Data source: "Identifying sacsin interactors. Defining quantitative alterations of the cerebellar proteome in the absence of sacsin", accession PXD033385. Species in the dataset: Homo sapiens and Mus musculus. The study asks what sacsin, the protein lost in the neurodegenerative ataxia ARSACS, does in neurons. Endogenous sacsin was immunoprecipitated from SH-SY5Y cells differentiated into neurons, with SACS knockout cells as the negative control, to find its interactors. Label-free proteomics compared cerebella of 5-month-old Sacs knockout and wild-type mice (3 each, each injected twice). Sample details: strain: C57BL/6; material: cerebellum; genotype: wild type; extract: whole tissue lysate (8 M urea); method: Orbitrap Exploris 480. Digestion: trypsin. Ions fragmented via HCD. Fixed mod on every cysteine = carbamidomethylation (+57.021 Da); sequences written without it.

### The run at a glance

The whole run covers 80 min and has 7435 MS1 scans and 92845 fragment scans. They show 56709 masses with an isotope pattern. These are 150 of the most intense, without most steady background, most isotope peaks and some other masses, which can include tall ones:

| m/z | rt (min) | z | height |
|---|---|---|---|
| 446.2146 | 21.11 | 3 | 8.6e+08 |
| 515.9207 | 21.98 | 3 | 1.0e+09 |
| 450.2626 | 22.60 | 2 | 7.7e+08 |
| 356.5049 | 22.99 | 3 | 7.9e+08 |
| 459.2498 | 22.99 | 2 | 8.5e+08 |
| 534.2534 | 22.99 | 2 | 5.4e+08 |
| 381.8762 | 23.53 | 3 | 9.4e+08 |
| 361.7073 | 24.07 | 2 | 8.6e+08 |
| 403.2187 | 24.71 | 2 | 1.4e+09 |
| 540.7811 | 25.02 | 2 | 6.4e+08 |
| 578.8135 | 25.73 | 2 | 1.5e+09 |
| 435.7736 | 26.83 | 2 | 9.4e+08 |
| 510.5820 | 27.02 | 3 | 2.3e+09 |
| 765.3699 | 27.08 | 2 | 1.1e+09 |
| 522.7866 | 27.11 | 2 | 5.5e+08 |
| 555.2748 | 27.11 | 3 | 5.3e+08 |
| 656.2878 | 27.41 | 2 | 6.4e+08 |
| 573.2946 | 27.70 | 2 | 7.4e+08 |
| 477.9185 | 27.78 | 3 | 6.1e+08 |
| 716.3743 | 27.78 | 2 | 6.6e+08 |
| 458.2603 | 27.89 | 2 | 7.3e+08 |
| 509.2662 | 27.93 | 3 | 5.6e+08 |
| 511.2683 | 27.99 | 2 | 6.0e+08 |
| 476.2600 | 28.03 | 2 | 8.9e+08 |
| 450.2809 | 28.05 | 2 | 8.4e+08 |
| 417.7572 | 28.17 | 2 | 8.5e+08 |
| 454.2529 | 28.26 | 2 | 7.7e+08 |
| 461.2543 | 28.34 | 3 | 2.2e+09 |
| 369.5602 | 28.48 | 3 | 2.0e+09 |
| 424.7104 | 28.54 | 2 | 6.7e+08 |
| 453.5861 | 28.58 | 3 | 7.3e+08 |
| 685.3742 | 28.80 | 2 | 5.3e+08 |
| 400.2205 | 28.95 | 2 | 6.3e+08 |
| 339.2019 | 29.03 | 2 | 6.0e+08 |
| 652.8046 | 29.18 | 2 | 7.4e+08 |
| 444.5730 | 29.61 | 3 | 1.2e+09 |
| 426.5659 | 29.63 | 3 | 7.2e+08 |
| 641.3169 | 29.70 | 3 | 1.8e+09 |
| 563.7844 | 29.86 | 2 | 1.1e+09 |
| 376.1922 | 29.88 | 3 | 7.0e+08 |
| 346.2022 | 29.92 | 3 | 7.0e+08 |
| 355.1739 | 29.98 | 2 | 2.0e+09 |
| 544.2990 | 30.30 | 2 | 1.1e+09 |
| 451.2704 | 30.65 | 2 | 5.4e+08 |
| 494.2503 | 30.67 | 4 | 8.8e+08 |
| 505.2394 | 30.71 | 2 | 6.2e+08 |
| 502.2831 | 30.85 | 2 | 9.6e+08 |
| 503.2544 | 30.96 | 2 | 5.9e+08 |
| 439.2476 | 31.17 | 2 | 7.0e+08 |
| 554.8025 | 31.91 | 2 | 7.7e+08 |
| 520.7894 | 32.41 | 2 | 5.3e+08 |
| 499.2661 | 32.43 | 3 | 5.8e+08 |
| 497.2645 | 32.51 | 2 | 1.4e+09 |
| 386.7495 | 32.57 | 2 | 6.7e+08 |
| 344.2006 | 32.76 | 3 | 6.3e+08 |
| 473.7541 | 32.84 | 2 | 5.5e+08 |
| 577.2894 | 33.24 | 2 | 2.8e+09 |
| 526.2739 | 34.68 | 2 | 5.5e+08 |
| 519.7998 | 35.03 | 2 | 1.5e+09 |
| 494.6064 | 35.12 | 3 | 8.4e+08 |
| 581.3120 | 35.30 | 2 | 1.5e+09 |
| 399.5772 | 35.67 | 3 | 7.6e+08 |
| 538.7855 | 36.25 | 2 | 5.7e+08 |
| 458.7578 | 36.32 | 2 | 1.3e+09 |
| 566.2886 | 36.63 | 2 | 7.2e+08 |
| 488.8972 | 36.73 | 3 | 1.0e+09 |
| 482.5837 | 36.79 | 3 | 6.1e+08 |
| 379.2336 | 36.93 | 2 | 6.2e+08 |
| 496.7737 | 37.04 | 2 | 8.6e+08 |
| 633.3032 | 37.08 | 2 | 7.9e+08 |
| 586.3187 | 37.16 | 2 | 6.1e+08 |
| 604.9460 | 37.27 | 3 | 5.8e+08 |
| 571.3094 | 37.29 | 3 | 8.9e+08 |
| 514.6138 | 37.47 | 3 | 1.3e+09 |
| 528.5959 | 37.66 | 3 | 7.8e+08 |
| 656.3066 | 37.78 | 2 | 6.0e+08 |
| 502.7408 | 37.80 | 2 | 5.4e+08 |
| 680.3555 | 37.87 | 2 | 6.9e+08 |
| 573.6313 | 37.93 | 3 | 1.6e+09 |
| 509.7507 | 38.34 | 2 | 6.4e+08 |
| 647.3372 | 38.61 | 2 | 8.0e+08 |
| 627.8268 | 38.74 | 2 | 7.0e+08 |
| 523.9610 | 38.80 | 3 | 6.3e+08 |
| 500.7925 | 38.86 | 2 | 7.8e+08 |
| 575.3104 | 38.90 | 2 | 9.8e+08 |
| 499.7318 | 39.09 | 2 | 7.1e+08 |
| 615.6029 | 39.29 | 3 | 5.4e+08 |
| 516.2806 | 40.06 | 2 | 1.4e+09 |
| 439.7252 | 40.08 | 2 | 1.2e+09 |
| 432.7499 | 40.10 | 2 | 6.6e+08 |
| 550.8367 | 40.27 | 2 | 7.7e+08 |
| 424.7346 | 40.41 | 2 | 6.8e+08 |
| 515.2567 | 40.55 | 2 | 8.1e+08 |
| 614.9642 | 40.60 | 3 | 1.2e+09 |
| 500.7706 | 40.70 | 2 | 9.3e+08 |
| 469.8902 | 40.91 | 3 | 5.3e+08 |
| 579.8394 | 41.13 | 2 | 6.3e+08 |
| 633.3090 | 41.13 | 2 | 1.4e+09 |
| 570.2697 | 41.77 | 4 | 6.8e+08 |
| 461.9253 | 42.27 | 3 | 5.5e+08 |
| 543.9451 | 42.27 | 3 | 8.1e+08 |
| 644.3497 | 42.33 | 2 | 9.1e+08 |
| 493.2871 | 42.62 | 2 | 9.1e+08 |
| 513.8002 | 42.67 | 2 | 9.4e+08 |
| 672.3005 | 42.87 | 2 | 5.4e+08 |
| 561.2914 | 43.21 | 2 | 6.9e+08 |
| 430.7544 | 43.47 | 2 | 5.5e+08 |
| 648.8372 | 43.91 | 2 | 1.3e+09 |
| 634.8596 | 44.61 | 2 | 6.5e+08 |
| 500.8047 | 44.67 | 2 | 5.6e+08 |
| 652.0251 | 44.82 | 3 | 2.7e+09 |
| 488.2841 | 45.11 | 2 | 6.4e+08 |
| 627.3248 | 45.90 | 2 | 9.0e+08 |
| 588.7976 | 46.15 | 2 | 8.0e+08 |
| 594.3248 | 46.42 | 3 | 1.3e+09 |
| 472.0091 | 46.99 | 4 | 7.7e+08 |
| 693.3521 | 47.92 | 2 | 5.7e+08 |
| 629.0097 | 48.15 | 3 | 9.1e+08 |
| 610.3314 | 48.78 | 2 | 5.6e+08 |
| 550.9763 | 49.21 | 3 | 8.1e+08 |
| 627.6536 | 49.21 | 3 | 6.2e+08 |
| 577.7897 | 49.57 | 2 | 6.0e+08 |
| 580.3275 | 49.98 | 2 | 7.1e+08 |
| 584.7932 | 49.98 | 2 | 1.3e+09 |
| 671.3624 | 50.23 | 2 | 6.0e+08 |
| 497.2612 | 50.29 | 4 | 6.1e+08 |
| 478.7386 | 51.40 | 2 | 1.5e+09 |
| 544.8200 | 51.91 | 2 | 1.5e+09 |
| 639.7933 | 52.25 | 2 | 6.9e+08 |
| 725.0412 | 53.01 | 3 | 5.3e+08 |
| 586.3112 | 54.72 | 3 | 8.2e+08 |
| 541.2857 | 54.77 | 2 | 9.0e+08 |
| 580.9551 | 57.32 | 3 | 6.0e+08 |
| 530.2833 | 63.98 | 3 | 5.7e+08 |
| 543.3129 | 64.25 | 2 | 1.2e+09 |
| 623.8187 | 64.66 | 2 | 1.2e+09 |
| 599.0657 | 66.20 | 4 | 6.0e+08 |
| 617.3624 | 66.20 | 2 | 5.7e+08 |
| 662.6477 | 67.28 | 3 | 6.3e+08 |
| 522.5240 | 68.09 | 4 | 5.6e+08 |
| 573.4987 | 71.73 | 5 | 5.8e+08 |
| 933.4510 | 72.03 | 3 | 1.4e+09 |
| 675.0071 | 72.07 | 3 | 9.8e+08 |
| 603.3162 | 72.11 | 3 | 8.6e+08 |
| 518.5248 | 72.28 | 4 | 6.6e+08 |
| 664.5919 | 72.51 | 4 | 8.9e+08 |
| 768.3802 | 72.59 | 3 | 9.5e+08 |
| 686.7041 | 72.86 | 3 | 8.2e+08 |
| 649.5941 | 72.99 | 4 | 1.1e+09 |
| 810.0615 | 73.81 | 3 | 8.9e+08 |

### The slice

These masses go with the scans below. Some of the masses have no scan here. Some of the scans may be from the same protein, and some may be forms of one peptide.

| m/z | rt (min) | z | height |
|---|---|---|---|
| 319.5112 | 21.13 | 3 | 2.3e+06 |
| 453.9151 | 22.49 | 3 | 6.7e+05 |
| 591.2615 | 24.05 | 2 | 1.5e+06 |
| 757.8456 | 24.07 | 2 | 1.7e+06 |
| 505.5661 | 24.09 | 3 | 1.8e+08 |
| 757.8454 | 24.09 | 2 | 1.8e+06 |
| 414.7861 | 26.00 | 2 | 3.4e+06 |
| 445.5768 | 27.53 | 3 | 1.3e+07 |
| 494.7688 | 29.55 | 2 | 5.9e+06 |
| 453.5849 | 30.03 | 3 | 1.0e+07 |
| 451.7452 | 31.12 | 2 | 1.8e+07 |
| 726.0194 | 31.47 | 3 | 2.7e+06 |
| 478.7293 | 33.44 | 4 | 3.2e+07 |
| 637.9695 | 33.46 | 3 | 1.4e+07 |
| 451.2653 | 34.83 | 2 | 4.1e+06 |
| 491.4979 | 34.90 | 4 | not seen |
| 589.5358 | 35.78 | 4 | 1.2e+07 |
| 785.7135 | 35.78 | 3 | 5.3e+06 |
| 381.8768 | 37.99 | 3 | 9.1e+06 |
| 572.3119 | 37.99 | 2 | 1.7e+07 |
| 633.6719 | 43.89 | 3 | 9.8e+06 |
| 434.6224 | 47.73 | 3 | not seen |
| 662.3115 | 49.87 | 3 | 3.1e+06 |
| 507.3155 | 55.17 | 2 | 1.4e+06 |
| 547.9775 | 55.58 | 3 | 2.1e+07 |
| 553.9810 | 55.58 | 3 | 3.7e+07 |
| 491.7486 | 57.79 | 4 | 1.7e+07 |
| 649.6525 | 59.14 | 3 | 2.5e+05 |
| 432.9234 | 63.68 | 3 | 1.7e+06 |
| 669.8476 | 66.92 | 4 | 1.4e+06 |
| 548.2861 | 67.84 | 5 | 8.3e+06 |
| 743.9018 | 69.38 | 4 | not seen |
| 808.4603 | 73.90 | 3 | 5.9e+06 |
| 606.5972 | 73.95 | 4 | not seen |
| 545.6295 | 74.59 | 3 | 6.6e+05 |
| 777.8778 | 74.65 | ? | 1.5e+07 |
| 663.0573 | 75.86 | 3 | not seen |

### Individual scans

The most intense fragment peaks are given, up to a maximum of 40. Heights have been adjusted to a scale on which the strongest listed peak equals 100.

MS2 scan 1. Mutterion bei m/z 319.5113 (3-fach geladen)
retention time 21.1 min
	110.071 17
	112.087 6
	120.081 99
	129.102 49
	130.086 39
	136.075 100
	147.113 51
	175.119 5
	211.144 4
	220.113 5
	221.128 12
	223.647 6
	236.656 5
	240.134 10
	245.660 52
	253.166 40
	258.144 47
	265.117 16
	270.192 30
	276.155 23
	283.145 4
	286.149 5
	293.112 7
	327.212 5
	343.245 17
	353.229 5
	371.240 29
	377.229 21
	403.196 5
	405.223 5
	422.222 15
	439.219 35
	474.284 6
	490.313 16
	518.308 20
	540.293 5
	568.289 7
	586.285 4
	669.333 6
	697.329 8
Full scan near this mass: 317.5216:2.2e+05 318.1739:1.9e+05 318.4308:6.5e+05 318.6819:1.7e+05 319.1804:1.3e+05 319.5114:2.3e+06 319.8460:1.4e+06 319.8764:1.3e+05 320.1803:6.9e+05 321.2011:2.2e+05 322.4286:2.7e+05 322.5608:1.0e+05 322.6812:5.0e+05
Ion assignments:
136.075	immonium Y
120.081	immonium F
147.113	y1
129.102	y1-H2O
258.144	y2-H2O
253.166	b2-NH3
130.086	y1-NH3
439.219	y3
270.192	b2
371.240	b3
276.155	y2
518.308	b4
343.245	a3
265.117	int. YE-CO
490.313	a4
422.222	y6++
568.289	int. RTFY
293.112	int. YE
112.087	immonium R-NH3
353.229	b3-H2O
405.223	int. RTF
220.113	y3++
586.285	y4
Potential peptides:
* LRTFYEK - 99%
From: Small ribosomal subunit protein eS6 (Rps6, P62754)

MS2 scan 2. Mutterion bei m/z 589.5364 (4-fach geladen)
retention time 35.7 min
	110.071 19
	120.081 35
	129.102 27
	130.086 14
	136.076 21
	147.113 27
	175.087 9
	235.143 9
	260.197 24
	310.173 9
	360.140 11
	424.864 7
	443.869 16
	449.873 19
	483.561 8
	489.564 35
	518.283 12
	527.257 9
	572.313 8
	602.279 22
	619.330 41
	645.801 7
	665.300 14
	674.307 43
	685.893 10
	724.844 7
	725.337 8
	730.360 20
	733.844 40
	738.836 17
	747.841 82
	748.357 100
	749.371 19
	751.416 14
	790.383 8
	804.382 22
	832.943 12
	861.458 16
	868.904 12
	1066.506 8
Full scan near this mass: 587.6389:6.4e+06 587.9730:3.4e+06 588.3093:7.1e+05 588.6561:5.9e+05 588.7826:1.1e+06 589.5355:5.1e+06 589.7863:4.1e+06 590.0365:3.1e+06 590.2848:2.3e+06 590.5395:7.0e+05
Ion assignments:
747.841	b12++
674.307	b11++
619.330	y5
120.081	immonium F
147.113	y1
129.102	y1-H2O
260.197	y2
602.279	b9++
804.382	b13++
136.076	immonium Y
730.360	y6-H2O
449.873	b11+++
110.071	immonium H
738.836	b12-H2O++
861.458	y7
130.086	y1-NH3
665.300	b11-H2O++
518.283	y4
868.904	b14++
360.140	int. ETE
645.801	b10++
Potential peptides:
* TWRKYDTDHSGFIETEELK - 99%
From: Calbindin (Calb1, P12658)

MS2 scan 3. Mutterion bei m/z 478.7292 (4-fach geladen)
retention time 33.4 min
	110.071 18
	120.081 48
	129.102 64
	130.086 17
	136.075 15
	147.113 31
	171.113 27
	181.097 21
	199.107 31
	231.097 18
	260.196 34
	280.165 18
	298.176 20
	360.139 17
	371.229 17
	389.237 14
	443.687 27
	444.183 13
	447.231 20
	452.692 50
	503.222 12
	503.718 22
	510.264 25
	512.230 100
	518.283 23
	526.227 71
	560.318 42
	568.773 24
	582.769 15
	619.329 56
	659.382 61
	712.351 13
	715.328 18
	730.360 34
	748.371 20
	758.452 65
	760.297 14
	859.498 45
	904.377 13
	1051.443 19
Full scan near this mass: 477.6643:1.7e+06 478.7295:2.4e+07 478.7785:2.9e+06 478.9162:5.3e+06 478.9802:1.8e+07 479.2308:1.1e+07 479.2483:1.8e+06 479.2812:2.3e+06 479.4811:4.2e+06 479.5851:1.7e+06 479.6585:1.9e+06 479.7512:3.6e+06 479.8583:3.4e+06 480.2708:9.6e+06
Against scan 2, this peptide measures about 443.23 Da lighter. Recurring here: that scan's y1, y2, y4 and y5. Moved by the same mass, divided by the ion's charge: scan 2's b11++ to 452.692 (b8++ here), b12++ to 526.227 (b9++ here), b13++ to 582.769 (b10++ here).
Ion assignments:
526.227	b9++
129.102	y1-H2O
619.329	y5
452.692	b8++
120.081	immonium F
260.196	y2
730.360	y6-H2O
147.113	y1
443.687	b8-H2O++
518.283	y4
748.371	y6
1051.443	b9
110.071	immonium H
231.097	int. ET
371.229	y3-H2O
360.139	int. ETE
130.086	y1-NH3
136.075	immonium Y
582.769	b10++
389.237	y3
444.183	b8-NH3++
904.377	b8
Potential peptides:
* KYDTDHSGFIETEELK - 99%
From: Calbindin (Calb1, P12658)

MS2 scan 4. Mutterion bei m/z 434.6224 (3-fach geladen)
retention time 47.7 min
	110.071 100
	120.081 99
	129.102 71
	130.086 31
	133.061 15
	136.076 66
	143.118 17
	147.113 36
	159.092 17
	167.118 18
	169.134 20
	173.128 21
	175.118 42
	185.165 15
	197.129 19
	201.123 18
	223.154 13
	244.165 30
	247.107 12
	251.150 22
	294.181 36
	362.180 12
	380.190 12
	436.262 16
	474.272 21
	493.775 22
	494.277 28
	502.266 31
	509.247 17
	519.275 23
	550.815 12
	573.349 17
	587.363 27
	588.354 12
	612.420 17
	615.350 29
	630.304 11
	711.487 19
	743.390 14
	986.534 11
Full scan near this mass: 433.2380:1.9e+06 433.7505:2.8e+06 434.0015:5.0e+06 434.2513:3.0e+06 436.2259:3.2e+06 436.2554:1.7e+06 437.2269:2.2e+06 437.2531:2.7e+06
Ion assignments: -
Potential peptides: no peptide assigned

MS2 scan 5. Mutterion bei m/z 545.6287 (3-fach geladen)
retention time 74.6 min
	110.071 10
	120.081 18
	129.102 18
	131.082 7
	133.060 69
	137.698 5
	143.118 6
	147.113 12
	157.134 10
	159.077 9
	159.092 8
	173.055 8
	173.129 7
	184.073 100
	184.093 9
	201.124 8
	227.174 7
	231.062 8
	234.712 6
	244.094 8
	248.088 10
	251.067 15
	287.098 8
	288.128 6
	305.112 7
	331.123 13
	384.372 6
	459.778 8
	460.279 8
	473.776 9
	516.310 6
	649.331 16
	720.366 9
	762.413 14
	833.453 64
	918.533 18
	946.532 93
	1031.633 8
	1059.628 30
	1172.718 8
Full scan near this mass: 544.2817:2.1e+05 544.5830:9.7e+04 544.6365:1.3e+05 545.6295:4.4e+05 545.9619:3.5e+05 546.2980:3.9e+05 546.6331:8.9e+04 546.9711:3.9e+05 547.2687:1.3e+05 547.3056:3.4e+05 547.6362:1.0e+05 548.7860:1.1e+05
Ion assignments:
946.532	b8
133.060	y1
833.453	b7
1059.628	b9
649.331	b5
762.413	b6
331.123	int. SAGD
248.088	y2
159.077	int. SA
473.776	b8++
244.094	int. AGD
1172.718	b10
173.055	int. GD
1031.633	a9
201.124	int. LS
287.098	y3-H2O
231.062	y2-NH3
173.129	int. LS-CO
131.082	int. SA-CO
227.174	int. LI
305.112	y3
Potential peptides:
* LYRTDLALILSAGDN - 99%
From: Calbindin (Calb1, P12658)

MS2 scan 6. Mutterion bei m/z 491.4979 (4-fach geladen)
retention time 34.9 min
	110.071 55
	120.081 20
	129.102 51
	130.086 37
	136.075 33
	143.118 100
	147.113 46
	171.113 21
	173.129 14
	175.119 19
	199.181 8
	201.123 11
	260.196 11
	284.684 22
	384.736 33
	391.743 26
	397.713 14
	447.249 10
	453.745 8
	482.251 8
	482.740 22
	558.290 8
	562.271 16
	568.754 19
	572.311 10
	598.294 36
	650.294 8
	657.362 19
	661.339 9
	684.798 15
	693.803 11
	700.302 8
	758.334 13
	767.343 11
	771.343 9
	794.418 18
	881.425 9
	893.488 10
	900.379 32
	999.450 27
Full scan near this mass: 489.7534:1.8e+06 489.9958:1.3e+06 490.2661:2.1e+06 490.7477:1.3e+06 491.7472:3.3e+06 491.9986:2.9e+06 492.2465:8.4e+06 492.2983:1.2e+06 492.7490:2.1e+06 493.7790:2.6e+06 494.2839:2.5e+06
Ion assignments:
143.118	a2
110.071	immonium H
129.102	y1-H2O
147.113	y1
130.086	y1-NH3
598.294	y16+++
136.075	immonium Y
171.113	b2
120.081	immonium F
657.362	y5
794.418	y6
397.713	y6++
260.196	y2
447.249	y7++
893.488	y7
Potential peptides:
* AVDADRGANAEVHYSFLK - 90%
From: Protocadherin Fat 2 (Fat2, Q5F226)

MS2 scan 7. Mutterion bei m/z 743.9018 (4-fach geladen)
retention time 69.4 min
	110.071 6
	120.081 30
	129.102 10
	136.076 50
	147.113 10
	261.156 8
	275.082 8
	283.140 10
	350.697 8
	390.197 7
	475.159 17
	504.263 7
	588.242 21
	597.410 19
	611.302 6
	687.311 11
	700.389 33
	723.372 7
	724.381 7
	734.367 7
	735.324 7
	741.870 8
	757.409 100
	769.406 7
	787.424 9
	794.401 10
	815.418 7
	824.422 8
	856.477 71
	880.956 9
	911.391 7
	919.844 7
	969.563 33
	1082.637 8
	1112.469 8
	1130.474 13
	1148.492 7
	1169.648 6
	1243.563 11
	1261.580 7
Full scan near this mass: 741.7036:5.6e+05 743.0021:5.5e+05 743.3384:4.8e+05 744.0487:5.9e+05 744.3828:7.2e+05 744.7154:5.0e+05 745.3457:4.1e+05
Ion assignments:
120.081	immonium F
597.410	y5
880.956	b17++
824.422	b16++
724.381	b14++
815.418	b16-H2O++
110.071	immonium H
611.302	b6-H2O
Potential peptides:
* STFVGHISEAAPLHSLILGEDNSPLVIR - 55%
* other - 45%
From: Protocadherin Fat 2 (Fat2, Q5F226), if the peptide is right
Likely co-fragmented peptide: GGCEAIVDTGTSLLVGPVEEVK [z=3] - y1 147.113, b3 275.082, b5 475.159, y4 504.263, b6 588.242, b7 687.311, y6 700.389, y7 757.409, y8 856.477, y9 969.563, b12 1148.492, b13 1261.580

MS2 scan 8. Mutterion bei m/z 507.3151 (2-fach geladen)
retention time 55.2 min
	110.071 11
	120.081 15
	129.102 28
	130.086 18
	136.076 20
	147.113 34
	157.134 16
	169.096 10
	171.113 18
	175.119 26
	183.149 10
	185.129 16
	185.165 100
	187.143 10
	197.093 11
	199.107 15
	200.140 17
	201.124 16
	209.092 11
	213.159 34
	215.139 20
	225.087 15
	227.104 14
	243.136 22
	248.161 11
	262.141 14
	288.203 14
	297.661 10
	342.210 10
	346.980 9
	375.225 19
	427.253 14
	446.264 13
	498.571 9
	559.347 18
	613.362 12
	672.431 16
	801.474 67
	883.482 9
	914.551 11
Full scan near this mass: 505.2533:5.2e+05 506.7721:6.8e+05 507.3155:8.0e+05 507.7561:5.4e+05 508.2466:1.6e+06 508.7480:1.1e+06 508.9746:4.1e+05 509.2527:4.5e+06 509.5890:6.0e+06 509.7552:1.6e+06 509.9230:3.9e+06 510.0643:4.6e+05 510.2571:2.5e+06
Ion assignments:
185.165	a2
801.474	y7
213.159	b2
147.113	y1
129.102	y1-H2O
243.136	int. IE
215.139	int. IE-CO
375.225	y3
559.347	y5
130.086	y1-NH3
157.134	int. LA-CO
185.129	int. LA
672.431	y6
427.253	int. ELLA
262.141	y2
446.264	y4
914.551	y8
Potential peptides:
* VIELLAIDK - 99%
From: Protocadherin Fat 2 (Fat2, Q5F226)

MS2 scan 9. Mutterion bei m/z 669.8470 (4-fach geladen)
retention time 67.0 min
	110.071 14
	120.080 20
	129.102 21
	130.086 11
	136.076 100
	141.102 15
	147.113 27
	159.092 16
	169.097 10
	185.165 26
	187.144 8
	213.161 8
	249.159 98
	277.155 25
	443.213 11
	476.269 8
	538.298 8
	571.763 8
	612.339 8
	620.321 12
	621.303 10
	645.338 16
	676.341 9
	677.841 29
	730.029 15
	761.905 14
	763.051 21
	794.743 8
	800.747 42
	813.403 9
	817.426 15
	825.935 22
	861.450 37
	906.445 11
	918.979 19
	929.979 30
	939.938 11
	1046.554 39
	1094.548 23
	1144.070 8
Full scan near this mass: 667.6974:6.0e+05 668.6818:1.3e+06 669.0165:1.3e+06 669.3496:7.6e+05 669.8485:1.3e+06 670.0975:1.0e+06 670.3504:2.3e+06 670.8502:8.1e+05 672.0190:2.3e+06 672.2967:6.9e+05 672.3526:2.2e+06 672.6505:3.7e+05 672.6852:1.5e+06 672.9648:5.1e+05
Ion assignments:
136.076	immonium Y
249.159	a2
800.747	y22+++
1046.554	y10
861.450	y16++
147.113	y1
185.165	int. LV-CO
277.155	b2
1094.548	y20++
129.102	y1-H2O
763.051	y21+++
120.080	immonium F
730.029	y20+++
110.071	immonium H
130.086	y1-NH3
443.213	int. LVDD
213.161	int. LV
1144.070	y21++
476.269	y4
Potential peptides:
* YILVDDVHGTFRVDPMTGALSLEK - 90%
From: Protocadherin Fat 2 (Fat2, Q5F226)

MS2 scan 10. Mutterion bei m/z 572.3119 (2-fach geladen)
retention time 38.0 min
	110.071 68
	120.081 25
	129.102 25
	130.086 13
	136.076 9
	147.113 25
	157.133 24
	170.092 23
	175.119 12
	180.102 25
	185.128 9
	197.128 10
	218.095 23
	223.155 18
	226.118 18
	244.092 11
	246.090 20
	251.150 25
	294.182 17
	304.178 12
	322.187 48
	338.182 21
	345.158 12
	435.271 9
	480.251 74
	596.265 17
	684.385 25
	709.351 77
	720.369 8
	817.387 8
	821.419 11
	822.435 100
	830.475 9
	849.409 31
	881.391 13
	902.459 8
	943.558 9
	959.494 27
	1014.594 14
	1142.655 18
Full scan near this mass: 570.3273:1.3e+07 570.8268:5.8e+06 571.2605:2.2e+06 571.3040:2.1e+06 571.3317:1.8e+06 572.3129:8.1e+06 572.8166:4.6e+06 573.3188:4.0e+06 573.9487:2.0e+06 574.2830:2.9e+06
Ion assignments:
822.435	y6
709.351	y5
480.251	y7++
110.071	immonium H
322.187	b3
959.494	y7
251.150	int. LH
157.133	a2
338.182	y2
223.155	int. LH-CO
596.265	y4
175.119	y1
304.178	b3-H2O
435.271	b4
185.128	b2
136.076	immonium Y
Potential peptides:
* ALHLLEEYR - 99%
From: Disks large homolog 1 (Dlg1, Q811D0)
Likely co-fragmented peptide: NMVPQQALVIREGEK [z=3] - y1 147.113, b2 246.090, b3 345.158, y7 830.475, y8 943.558, y9 1014.594, y10 1142.655

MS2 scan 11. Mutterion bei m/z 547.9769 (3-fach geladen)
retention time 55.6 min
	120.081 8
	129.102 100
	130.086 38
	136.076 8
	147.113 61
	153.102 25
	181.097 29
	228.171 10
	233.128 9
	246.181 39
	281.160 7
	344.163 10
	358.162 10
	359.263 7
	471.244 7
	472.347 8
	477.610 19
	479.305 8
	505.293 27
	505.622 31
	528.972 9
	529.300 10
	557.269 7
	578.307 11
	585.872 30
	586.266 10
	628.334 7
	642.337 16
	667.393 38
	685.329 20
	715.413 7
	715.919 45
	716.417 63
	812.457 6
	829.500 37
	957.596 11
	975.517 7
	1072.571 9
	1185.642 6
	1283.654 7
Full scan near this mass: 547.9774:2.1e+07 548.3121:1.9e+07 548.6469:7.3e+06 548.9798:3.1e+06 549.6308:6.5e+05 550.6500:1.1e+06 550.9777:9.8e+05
Ion assignments:
129.102	y1-H2O
716.417	y6
147.113	y1
715.919	y13++
246.181	y2
130.086	y1-NH3
667.393	y12++
829.500	y7
181.097	int. T[-18.0106]P
505.293	y14+++
153.102	int. T[-18.0106]P-CO
685.329	b8
477.610	y13+++
642.337	b13++
957.596	y8
344.163	int. T[-18.0106]PY
358.162	int. LED
586.266	b7
228.171	y2-H2O
528.972	y15+++
472.347	y4
479.305	y8++
136.076	immonium Y
1283.654	b13
471.244	int. LEDL
359.263	y3
Potential peptides:
* GAT[-18.0106]PYGGVKLEDLIVK - 85%
* other - 15%
From: Acetyl-CoA acetyltransferase, mitochondrial (Acat1, Q8QZT1)

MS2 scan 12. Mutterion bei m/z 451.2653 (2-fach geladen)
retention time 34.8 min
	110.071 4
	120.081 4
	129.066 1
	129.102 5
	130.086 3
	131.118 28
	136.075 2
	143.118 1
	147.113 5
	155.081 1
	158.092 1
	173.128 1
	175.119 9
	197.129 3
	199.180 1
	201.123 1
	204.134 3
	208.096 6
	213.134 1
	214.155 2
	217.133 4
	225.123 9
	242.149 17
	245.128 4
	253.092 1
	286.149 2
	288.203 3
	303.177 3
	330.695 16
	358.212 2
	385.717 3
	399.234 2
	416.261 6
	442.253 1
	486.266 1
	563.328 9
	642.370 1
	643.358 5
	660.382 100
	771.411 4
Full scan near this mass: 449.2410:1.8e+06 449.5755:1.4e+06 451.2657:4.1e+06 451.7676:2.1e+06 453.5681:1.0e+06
Ion assignments:
660.382	y5
242.149	b2
330.695	y5++
225.123	b2-NH3
175.119	y1
563.328	y4
416.261	y3
643.358	y5-NH3
245.128	int. PF
217.133	int. PF-CO
120.081	immonium F
771.411	y6-NH3
303.177	y2
214.155	a2
286.149	y2-NH3
399.234	y3-NH3
358.212	int. PFL
158.092	y1-NH3
486.266	b4
Potential peptides:
* LQPFLQR - 90%
From: Large proline-rich protein BAG6 (Bag6, Q9Z1R2)

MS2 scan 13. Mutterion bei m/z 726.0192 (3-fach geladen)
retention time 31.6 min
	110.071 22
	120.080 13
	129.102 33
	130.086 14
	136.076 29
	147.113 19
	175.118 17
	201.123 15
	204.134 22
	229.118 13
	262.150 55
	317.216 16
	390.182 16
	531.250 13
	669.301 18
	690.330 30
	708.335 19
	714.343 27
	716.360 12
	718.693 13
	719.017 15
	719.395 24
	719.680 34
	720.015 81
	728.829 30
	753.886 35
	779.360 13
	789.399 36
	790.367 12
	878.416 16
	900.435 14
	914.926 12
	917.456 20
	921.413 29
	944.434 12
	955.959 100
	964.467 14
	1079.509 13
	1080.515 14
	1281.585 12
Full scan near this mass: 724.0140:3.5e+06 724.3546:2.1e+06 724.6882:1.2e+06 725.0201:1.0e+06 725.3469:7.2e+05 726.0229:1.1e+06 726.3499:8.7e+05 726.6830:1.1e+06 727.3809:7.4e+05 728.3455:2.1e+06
Ion assignments:
955.959	y17++
720.015	prec-H2O+++
789.399	y7
129.102	y1-H2O
690.330	y6
136.076	immonium Y
921.413	b16-H2O++
110.071	immonium H
204.134	y2
917.456	y8
147.113	y1
317.216	y3
390.182	b7-NH3++
878.416	b8-NH3
201.123	int. VE-CO
1080.515	y9
130.086	y1-NH3
900.435	y8-NH3
964.467	b9-H2O
1079.509	b10-NH3
229.118	int. VE
779.360	b7-NH3
1281.585	y11
Potential peptides:
* QHGRYPGVSNYQVEEDIGK - 99%
From: NEDD8-activating enzyme E1 regulatory subunit (Nae1, Q8VBW6)

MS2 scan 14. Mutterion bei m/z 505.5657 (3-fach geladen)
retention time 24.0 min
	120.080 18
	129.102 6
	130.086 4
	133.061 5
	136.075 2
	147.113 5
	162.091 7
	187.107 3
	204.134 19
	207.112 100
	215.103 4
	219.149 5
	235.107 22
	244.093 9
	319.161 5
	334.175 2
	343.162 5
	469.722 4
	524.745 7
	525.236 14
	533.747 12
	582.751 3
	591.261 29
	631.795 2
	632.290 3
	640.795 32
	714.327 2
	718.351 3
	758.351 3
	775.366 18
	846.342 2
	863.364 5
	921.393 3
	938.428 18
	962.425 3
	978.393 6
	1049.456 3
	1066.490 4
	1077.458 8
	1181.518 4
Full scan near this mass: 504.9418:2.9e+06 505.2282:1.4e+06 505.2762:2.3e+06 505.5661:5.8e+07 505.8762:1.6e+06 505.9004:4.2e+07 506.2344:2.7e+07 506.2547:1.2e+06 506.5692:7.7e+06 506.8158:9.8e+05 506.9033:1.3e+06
Ion assignments:
207.112	a2
640.795	y11++
591.261	y10++
235.107	b2
204.134	y2
775.366	y7
120.080	immonium F
938.428	y8
525.236	y9-NH3++
533.747	y9++
244.093	int. DQ
524.745	y9-H2O++
129.102	y1-H2O
319.161	y3
147.113	y1
343.162	int. VDQ
215.103	int. VD
130.086	y1-NH3
1181.518	y10
1066.490	y9
469.722	y8++
582.751	y10-NH3++
187.107	y2-NH3
1049.456	y9-NH3
921.393	y8-NH3
718.351	y6
632.290	y11-NH3++
758.351	y7-NH3
136.075	immonium Y
714.327	y12++
631.795	y11-H2O++
334.175	b3
Potential peptides:
* SFVDQYGQRDDGK - 99%
From: Calbindin (Calb1, P12658)

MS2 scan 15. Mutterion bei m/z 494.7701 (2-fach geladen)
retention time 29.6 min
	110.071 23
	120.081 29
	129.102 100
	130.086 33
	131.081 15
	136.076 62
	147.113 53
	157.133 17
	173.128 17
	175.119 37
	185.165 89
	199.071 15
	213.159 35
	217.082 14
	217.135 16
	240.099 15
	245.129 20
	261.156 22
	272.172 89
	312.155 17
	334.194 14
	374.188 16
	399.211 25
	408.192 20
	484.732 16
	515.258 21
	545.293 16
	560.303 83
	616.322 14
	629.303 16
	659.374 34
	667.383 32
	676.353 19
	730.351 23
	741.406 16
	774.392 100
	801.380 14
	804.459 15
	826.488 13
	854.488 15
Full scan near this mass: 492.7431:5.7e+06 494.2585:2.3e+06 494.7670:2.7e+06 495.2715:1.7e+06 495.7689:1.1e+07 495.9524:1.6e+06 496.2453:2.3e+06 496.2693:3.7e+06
Ion assignments:
129.102	y1-H2O
560.303	y5
147.113	y1
659.374	y6
130.086	y1-NH3
261.156	y2
312.155	b3-H2O
199.071	b2-H2O
217.082	b2
Potential peptides:
* ESLVGLENK - 99%
From: Protocadherin Fat 2 (Fat2, Q5F226)

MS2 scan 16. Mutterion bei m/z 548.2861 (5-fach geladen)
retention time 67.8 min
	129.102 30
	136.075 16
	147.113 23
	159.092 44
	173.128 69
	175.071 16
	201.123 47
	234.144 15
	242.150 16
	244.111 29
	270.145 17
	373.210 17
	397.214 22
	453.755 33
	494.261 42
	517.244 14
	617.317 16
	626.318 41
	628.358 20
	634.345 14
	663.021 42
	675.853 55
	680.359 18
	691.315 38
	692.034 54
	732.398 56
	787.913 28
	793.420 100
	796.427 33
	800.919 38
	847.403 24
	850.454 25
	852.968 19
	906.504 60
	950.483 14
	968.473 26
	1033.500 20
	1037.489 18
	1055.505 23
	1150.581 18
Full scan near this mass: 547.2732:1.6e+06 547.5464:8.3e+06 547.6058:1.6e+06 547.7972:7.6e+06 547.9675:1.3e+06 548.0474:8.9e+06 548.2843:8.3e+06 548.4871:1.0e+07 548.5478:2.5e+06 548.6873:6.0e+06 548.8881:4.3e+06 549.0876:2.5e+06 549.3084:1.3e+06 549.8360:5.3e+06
Ion assignments:
732.398	y12++
675.853	y11++
159.092	immonium W
626.318	y10++
691.315	b6
796.427	y13++
129.102	y1-H2O
787.913	y13-NH3++
847.403	b8
147.113	y1
1055.505	b18++
1033.500	b9
852.968	y14++
373.210	y3
136.075	immonium Y
617.317	y10-H2O++
517.244	b9++
Potential peptides:
* GYRDAQVGWIQIVEDLHERVPEK - 90%
From: Rab3 GTPase-activating protein non-catalytic subunit (Rab3gap2, Q8BMG7)

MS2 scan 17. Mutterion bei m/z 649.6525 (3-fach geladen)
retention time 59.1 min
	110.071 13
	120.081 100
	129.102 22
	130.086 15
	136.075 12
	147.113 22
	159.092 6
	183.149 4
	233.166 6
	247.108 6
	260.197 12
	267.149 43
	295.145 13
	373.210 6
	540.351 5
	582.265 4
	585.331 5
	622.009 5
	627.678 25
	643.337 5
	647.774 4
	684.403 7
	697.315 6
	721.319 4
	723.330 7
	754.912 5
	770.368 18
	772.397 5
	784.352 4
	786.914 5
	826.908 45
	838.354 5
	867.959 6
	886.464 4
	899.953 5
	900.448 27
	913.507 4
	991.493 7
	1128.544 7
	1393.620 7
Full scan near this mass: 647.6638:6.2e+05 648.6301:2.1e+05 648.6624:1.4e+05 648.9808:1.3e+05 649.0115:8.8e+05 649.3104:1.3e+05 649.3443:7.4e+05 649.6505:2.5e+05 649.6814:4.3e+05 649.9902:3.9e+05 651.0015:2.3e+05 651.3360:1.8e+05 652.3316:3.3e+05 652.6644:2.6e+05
Ion assignments:
120.081	immonium F
826.908	y14++
267.149	a2
900.448	y15++
129.102	y1-H2O
147.113	y1
770.368	y13++
130.086	y1-NH3
295.145	b2
110.071	immonium H
260.197	y2
1128.544	y9
991.493	y8
159.092	immonium W
Potential peptides:
* FFLEN[-17.0265]GKHDEAWMVLK - 35%
* other - 65%
From: Synaptic vesicle glycoprotein 2A (Sv2a, Q9JIS5), if the peptide is right

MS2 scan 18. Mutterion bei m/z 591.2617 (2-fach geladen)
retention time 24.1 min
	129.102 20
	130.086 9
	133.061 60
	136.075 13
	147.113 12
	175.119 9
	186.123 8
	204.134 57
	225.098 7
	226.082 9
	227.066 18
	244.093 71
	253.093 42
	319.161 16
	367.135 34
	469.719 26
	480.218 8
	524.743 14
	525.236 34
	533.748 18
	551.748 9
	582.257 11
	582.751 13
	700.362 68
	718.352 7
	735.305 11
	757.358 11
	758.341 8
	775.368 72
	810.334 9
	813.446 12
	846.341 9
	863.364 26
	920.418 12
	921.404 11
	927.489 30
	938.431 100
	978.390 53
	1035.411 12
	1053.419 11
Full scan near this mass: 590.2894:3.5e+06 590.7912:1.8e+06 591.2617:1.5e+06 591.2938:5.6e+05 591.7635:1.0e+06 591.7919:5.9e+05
Relative to scan 14, this peptide measures about 333.17 Da lighter. The peaks in common include that scan's y1, y2, y3, y6, y7, y8, y8++ and y9++.
Ion assignments:
938.431	y8
775.368	y7
244.093	b2
204.134	y2
978.390	b8
525.236	y9-NH3++
469.719	y8++
863.364	b7
129.102	y1-H2O
533.748	y9++
227.066	b2-NH3
319.161	y3
524.743	y9-H2O++
582.751	prec-NH3++
136.075	immonium Y
147.113	y1
1035.411	b9
920.418	y8-H2O
921.404	y8-NH3
582.257	prec-H2O++
757.358	y7-H2O
846.341	b7-NH3
226.082	b2-H2O
130.086	y1-NH3
758.341	y7-NH3
186.123	y2-H2O
718.352	y6
Potential peptides:
* DQYGQRDDGK - 99%
From: Calbindin (Calb1, P12658)

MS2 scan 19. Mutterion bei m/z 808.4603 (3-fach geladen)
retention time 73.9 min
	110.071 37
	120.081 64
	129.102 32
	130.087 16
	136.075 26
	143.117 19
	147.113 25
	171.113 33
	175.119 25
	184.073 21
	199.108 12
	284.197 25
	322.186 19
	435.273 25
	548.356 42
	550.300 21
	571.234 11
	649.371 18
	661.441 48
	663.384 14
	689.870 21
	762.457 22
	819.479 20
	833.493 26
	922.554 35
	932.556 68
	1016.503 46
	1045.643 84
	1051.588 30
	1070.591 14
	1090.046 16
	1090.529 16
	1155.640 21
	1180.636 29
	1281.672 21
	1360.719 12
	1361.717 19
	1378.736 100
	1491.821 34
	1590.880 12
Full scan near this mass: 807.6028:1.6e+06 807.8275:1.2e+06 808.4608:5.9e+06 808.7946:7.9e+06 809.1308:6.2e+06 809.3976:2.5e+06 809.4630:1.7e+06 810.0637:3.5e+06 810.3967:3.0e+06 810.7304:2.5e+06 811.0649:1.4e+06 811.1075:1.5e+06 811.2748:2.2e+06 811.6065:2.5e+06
Ion assignments:
1378.736	y11
1045.643	b10
932.556	b9
120.081	immonium F
661.441	y5
548.356	y4
110.071	immonium H
922.554	y7
1491.821	y12
171.113	b2
1051.588	y8
1180.636	y9
833.493	b8
284.197	b3
435.273	y3
175.119	y1
1281.672	y10
689.870	y11++
1155.640	y20++
143.117	a2
322.186	y2
1361.717	y11-NH3
1070.591	y18++
1360.719	y11-H2O
1590.880	y13
199.108	int. PT
571.234	int. PTEEN
Potential peptides:
* IGIVELAHVLPTEENFLLLFR - 99%
From: Calbindin (Calb1, P12658)

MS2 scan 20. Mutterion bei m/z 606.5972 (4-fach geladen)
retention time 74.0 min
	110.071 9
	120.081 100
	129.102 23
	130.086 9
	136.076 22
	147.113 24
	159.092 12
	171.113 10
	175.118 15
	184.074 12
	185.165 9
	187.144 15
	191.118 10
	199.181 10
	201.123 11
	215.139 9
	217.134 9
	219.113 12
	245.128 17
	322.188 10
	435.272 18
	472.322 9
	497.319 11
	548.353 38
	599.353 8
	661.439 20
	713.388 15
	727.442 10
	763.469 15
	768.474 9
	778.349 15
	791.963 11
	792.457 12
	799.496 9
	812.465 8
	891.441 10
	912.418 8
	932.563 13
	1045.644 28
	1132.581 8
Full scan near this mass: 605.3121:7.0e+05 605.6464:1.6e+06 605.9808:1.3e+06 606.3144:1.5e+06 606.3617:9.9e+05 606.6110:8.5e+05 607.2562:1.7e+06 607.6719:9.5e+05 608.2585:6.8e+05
The same neutral mass as scan 19, in a different charge state and at about the same time. Recurring here: that scan's b2, b9, b10, y1, y2, y3, y4 and y5.
Ion assignments:
120.081	immonium F
548.353	y4
1045.644	b10
661.439	y5
435.272	y3
175.118	y1
932.563	b9
322.188	y2
171.113	b2
110.071	immonium H
Potential peptides:
* IGIVELAHVLPTEENFLLLFR - 90%
From: Calbindin (Calb1, P12658)

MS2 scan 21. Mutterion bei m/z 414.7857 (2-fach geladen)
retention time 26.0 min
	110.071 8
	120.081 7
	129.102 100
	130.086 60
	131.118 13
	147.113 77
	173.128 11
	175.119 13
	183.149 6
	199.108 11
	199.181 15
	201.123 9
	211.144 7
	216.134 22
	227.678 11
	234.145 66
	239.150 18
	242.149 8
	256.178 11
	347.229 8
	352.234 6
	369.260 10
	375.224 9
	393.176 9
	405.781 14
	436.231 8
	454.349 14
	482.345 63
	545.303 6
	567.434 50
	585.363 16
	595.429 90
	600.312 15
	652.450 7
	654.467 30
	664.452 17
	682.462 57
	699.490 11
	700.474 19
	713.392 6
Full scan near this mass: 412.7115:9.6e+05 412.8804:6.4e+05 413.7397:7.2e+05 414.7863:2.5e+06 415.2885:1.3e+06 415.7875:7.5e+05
Ion assignments:
129.102	y1-H2O
595.429	b5
147.113	y1
234.145	y2
482.345	b4
130.086	y1-NH3
682.462	b6
567.434	a5
654.467	a6
216.134	y2-H2O
239.150	b2-NH3
664.452	b6-H2O
405.781	prec-H2O++
454.349	a4
256.178	b2
173.128	int. LS-CO
369.260	b3
201.123	int. LS
347.229	y3
352.234	b3-NH3
Potential peptides:
* VRLLLSK - 80%
* other - 20%
From: Small ribosomal subunit protein eS6 (Rps6, P62754), if the peptide is right

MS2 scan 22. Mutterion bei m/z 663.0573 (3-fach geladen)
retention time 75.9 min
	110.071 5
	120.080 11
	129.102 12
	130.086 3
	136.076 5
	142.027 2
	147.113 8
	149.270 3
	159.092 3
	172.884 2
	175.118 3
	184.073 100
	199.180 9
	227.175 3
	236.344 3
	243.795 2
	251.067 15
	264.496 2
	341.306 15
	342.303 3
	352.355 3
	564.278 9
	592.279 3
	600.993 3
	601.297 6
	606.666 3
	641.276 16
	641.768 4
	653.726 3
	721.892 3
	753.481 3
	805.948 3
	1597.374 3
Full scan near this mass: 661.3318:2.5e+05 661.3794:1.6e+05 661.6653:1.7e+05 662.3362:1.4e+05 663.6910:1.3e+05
Ion assignments: -
Potential peptides: none found

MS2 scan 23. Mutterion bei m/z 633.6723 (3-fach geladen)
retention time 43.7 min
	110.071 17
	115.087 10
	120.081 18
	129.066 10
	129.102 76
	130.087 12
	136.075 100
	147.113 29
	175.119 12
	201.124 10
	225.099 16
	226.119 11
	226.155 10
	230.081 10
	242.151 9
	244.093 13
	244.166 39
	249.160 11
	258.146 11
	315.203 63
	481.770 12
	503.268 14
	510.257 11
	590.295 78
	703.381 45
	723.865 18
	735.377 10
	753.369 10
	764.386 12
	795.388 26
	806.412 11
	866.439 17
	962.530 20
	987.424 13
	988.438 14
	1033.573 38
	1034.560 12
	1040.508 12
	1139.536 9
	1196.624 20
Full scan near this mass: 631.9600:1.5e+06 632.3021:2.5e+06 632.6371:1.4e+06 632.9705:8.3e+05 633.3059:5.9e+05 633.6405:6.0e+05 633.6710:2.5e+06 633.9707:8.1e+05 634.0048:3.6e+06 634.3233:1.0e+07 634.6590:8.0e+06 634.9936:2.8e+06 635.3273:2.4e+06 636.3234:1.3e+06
Ion assignments:
136.075	immonium Y
590.295	y6
129.102	y1-H2O
315.203	y3
703.381	y7
1033.573	b10
147.113	y1
962.530	b9
1196.624	b11
723.865	y14++
866.439	y8
503.268	y5
481.770	b9++
130.087	y1-NH3
226.119	int. PQ
258.146	int. LSG
510.257	int. PPLSD
201.124	y2-NH3
226.155	int. KP
1139.536	y11
Potential peptides:
* VKPQPPLSDAYLSGMPAK - 98%
From: Large proline-rich protein BAG6 (Bag6, Q9Z1R2)

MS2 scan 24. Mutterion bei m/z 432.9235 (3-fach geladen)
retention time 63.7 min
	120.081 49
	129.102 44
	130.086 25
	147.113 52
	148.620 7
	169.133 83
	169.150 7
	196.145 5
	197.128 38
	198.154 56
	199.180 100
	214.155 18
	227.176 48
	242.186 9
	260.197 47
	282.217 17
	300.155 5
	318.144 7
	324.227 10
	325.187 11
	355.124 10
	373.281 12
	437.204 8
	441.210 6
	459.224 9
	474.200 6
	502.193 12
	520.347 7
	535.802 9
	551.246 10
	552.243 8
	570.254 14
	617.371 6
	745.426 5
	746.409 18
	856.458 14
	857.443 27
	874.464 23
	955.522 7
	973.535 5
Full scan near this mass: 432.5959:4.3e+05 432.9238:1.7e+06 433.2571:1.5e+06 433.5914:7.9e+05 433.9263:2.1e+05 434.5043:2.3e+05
Ion assignments:
199.180	a2
169.133	int. PV-CO
147.113	y1
120.081	immonium F
227.176	b2
260.197	y2
129.102	y1-H2O
197.128	int. PV
857.443	y7-NH3
130.086	y1-NH3
874.464	y7
746.409	y6
856.458	y7-H2O
373.281	y3
502.193	int. QEN[-17.0265]F
325.187	int. PVQ
324.227	b3
355.124	int. QEN[-17.0265]
551.246	int. PVQEN[-17.0265]
242.186	y2-H2O
535.802	y9++
955.522	y8-H2O
520.347	y4
617.371	y5
973.535	y8
Potential peptides:
* LLPVQEN[-17.0265]FLLK - 50%
* LLPVQ[-17.0265]ENFLLK - 25%
* other - 25%
These differ only in where the modification sits.
From: Calbindin (Calb1, P12658) (or a close relative), if the peptide is right

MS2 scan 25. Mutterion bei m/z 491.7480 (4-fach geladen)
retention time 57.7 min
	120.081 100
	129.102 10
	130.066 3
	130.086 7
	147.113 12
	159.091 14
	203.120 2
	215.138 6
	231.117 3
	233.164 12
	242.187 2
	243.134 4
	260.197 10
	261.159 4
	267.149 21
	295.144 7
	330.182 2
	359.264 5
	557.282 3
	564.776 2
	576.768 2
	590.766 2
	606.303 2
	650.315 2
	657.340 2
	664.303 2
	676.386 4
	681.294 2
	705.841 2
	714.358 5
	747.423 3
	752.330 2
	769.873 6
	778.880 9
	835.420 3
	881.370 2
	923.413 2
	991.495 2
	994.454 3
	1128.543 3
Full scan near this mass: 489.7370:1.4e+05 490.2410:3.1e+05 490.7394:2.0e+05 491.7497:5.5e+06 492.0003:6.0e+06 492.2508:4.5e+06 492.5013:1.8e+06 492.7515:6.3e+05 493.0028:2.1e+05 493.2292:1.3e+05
Ion assignments:
120.081	immonium F
267.149	a2
159.091	immonium W
233.164	int. FL-CO
147.113	y1
260.197	y2
129.102	y1-H2O
778.880	y13++
130.086	y1-NH3
295.144	b2
215.138	int. LE-CO
769.873	y13-H2O++
359.264	y3
714.358	y12++
676.386	y5
243.134	int. LE
261.159	int. FL
835.420	y14++
1128.543	y9
557.282	y14+++
231.117	int. MV
747.423	y6
991.495	y8
705.841	y12-NH3++
242.187	y2-H2O
330.182	y5-NH3++
203.120	int. MV-CO
564.776	y9++
606.303	y15+++
657.340	y11++
Potential peptides:
* FFLENGKHDEAWMVLK - 99%
From: Synaptic vesicle glycoprotein 2A (Sv2a, Q9JIS5)

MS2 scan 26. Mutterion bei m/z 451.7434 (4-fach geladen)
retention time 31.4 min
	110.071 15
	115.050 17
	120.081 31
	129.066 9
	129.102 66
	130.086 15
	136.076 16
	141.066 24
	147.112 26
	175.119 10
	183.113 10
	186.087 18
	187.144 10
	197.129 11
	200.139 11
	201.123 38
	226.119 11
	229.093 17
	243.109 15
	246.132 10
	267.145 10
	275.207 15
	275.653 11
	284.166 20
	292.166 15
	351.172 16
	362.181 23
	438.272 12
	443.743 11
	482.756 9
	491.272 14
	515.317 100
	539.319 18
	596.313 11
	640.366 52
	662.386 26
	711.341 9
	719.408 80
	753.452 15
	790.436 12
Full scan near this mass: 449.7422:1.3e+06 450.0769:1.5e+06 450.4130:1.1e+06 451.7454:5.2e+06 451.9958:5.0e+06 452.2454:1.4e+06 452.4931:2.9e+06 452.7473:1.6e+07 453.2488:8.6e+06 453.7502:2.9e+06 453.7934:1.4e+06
Ion assignments:
129.102	y1-H2O
640.366	y5
147.112	y1
539.319	y4
136.076	immonium Y
130.086	y1-NH3
275.207	y2
753.452	y6
491.272	y8++
438.272	y3
596.313	y10++
226.119	b2-NH3
482.756	y8-NH3++
Potential peptides:
* NKQELD[-18.0106]INNITTYKK - 65%
* NKQE[-18.0106]LDINNITTYKK - 20%
* other - 15%
These differ only in where the modification sits.
From: Calbindin (Calb1, P12658)

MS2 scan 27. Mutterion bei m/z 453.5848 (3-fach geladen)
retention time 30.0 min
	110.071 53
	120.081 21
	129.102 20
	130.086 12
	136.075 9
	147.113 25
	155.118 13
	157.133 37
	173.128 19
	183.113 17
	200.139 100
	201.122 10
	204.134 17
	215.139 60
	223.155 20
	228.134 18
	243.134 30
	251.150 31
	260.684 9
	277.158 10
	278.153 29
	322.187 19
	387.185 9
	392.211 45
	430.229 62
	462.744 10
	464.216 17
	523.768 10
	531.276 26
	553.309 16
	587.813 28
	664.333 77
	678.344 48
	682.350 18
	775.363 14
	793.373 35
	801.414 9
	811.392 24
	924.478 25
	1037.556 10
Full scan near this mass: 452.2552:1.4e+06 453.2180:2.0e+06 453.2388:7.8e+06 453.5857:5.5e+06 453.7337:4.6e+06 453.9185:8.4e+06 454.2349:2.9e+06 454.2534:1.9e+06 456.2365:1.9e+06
Against scan 10, this peptide measures about 215.12 Da heavier. The peaks in common include scan 10's b3. Shifted by that mass, divided by the ion's charge: that scan's y2 to 553.309 (y4 here), y4 to 811.392 (y6 here), y5 to 924.478 (y7 here), y6 to 1037.556 (y8 here), y7++ to 587.813 (y9++ here).
Ion assignments:
110.071	immonium H
392.211	y9+++
157.133	a2
587.813	y9++
147.113	y1
924.478	y7
811.392	y6
129.102	y1-H2O
322.187	b3
682.350	y5
553.309	y4
130.086	y1-NH3
1037.556	y8
462.744	y7++
277.158	y4++
136.075	immonium Y
Potential peptides:
* ALHLLEEYRSK - 99%
From: Disks large homolog 1 (Dlg1, Q811D0)

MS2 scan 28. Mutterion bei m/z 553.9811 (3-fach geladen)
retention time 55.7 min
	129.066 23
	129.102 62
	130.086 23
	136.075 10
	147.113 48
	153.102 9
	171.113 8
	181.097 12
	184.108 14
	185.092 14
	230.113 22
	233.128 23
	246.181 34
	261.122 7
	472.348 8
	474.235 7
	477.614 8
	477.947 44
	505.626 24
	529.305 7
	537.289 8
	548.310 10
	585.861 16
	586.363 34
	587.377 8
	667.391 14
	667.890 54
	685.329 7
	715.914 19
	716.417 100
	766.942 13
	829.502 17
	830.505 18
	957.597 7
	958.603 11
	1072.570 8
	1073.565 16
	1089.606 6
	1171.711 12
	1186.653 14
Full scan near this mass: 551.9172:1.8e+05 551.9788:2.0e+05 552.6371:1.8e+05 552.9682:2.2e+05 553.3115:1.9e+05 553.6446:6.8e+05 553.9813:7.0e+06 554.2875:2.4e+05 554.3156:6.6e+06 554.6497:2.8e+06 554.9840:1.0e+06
Compared with scan 11, this peptide measures about 18.01 Da heavier. The peaks in common include scan 11's y2, y4, y6, y7, y8, y12++, y13++ and y13+++.
Ion assignments:
716.417	y6
129.102	y1-H2O
147.113	y1
246.181	y2
130.086	y1-NH3
233.128	int. PY-CO
129.066	b2
230.113	b3
715.914	y13++
829.502	y7
585.861	y11++
1073.565	b11
667.391	y12++
136.075	immonium Y
548.310	prec-NH3+++
472.348	y4
587.377	y5
537.289	b11++
477.614	y13+++
957.597	y8
474.235	int. PYGGV
261.122	int. PY
685.329	b8-H2O
Potential peptides:
* GATPYGGVKLEDLIVK - 99%
From: Acetyl-CoA acetyltransferase, mitochondrial (Acat1, Q8QZT1)

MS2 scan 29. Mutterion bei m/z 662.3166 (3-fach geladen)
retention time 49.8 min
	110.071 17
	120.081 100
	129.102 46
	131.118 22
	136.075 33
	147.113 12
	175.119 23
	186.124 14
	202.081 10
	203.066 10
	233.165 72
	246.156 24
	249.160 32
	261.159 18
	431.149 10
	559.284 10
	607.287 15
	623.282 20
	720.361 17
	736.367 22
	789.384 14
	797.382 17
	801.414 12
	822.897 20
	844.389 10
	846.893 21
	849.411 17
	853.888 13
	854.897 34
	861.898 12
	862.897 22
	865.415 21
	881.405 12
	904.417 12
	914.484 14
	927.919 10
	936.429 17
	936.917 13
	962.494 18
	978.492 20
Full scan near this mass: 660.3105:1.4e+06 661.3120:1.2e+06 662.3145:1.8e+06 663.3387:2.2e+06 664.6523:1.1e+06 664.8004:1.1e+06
Ion assignments: -
Potential peptides: not identified

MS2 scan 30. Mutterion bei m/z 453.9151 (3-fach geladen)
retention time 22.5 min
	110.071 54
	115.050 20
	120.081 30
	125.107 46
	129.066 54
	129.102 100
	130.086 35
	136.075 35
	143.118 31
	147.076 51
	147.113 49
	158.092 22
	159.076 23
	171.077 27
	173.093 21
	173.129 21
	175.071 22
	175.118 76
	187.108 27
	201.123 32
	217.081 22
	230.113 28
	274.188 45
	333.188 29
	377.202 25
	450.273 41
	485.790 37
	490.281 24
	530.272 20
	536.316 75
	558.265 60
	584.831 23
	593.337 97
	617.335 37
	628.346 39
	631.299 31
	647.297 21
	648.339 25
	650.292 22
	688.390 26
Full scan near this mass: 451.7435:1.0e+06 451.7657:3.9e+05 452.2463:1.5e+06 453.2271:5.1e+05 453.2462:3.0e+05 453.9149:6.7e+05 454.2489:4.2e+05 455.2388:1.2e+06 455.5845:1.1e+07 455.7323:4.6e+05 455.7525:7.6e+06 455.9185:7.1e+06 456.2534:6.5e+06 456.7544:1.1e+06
Ion assignments:
593.337	y10++
175.118	y1
536.316	y9++
147.076	a2
274.188	y2
450.273	y7++
628.346	y11-NH3++
485.790	y8++
158.092	y1-NH3
175.071	b2
Potential peptides:
* SSNTALLNREVR - 99%
From: Protocadherin Fat 2 (Fat2, Q5F226)

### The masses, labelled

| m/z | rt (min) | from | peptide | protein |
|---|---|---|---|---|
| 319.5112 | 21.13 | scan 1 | LRTFYEK | Rps6 |
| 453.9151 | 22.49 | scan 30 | SSNTALLNREVR | Fat2 |
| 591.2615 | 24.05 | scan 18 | DQYGQRDDGK | Calb1 |
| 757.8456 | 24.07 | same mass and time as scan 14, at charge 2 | SFVDQYGQRDDGK | Calb1 |
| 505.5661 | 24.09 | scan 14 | SFVDQYGQRDDGK | Calb1 |
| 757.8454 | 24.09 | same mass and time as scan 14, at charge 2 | SFVDQYGQRDDGK | Calb1 |
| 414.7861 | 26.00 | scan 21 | VRLLLSK (uncertain) | Rps6, if the peptide is right |
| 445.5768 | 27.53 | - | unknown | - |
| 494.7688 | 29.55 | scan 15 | ESLVGLENK | Fat2 |
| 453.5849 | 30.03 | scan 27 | ALHLLEEYRSK | Dlg1 |
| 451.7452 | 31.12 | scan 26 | NKQELD[-18.0106]INNITTYKK (site uncertain) | Calb1 |
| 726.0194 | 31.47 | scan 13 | QHGRYPGVSNYQVEEDIGK | Nae1 |
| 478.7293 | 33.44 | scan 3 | KYDTDHSGFIETEELK | Calb1 |
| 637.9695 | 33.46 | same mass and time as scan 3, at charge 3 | KYDTDHSGFIETEELK | Calb1 |
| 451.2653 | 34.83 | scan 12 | LQPFLQR | Bag6 |
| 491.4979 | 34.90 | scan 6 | AVDADRGANAEVHYSFLK | Fat2 |
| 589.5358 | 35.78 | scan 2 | TWRKYDTDHSGFIETEELK | Calb1 |
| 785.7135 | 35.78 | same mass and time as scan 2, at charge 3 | TWRKYDTDHSGFIETEELK | Calb1 |
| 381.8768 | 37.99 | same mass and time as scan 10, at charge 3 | ALHLLEEYR | Dlg1 |
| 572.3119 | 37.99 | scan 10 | ALHLLEEYR | Dlg1 |
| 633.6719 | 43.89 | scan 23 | VKPQPPLSDAYLSGMPAK | Bag6 |
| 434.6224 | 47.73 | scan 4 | unknown | - |
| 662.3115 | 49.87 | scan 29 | unknown | - |
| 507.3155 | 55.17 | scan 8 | VIELLAIDK | Fat2 |
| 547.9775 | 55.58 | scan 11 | GAT[-18.0106]PYGGVKLEDLIVK | Acat1 |
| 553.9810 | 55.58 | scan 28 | GATPYGGVKLEDLIVK | Acat1 |
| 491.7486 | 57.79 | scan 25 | FFLENGKHDEAWMVLK | Sv2a |
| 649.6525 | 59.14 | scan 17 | FFLEN[-17.0265]GKHDEAWMVLK (only a guess) | Sv2a, if the peptide is right |
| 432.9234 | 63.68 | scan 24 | LLPVQEN[-17.0265]FLLK (uncertain) | Calb1 (or a close relative), if the peptide is right |
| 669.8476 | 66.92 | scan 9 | YILVDDVHGTFRVDPMTGALSLEK | Fat2 |
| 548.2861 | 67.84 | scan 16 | GYRDAQVGWIQIVEDLHERVPEK | Rab3gap2 |
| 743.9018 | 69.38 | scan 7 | STFVGHISEAAPLHSLILGEDNSPLVIR (uncertain) | Fat2, if the peptide is right |
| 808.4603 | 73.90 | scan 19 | IGIVELAHVLPTEENFLLLFR | Calb1 |
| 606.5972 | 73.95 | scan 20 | IGIVELAHVLPTEENFLLLFR | Calb1 |
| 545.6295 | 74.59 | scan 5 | LYRTDLALILSAGDN | Calb1 |
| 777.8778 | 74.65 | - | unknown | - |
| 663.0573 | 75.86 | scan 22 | unknown | - |

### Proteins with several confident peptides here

- Scans 2, 3, 5, 14, 18, 19, 20 and 26: 7 peptides of Calbindin (Calb1, P12658). These scans cover residues 60-93, 106-124, 222-236 and 247-261 of its 261 residues. Scan 24 may belong here too.
- Scans 6, 8, 9, 15 and 30: 5 peptides of Protocadherin Fat 2 (Fat2, Q5F226). These scans cover residues 101-112, 962-985, 1579-1596, 2500-2508 and 2648-2656 of its 4351 residues. Scan 7 may belong here too.
- Scans 10 and 27: 2 peptides of Disks large homolog 1 (Dlg1, Q811D0). These scans cover residues 11-21 of its 905 residues.
- Scans 12 and 23: 2 peptides of Large proline-rich protein BAG6 (Bag6, Q9Z1R2). These scans cover residues 291-297 and 1054-1071 of its 1154 residues.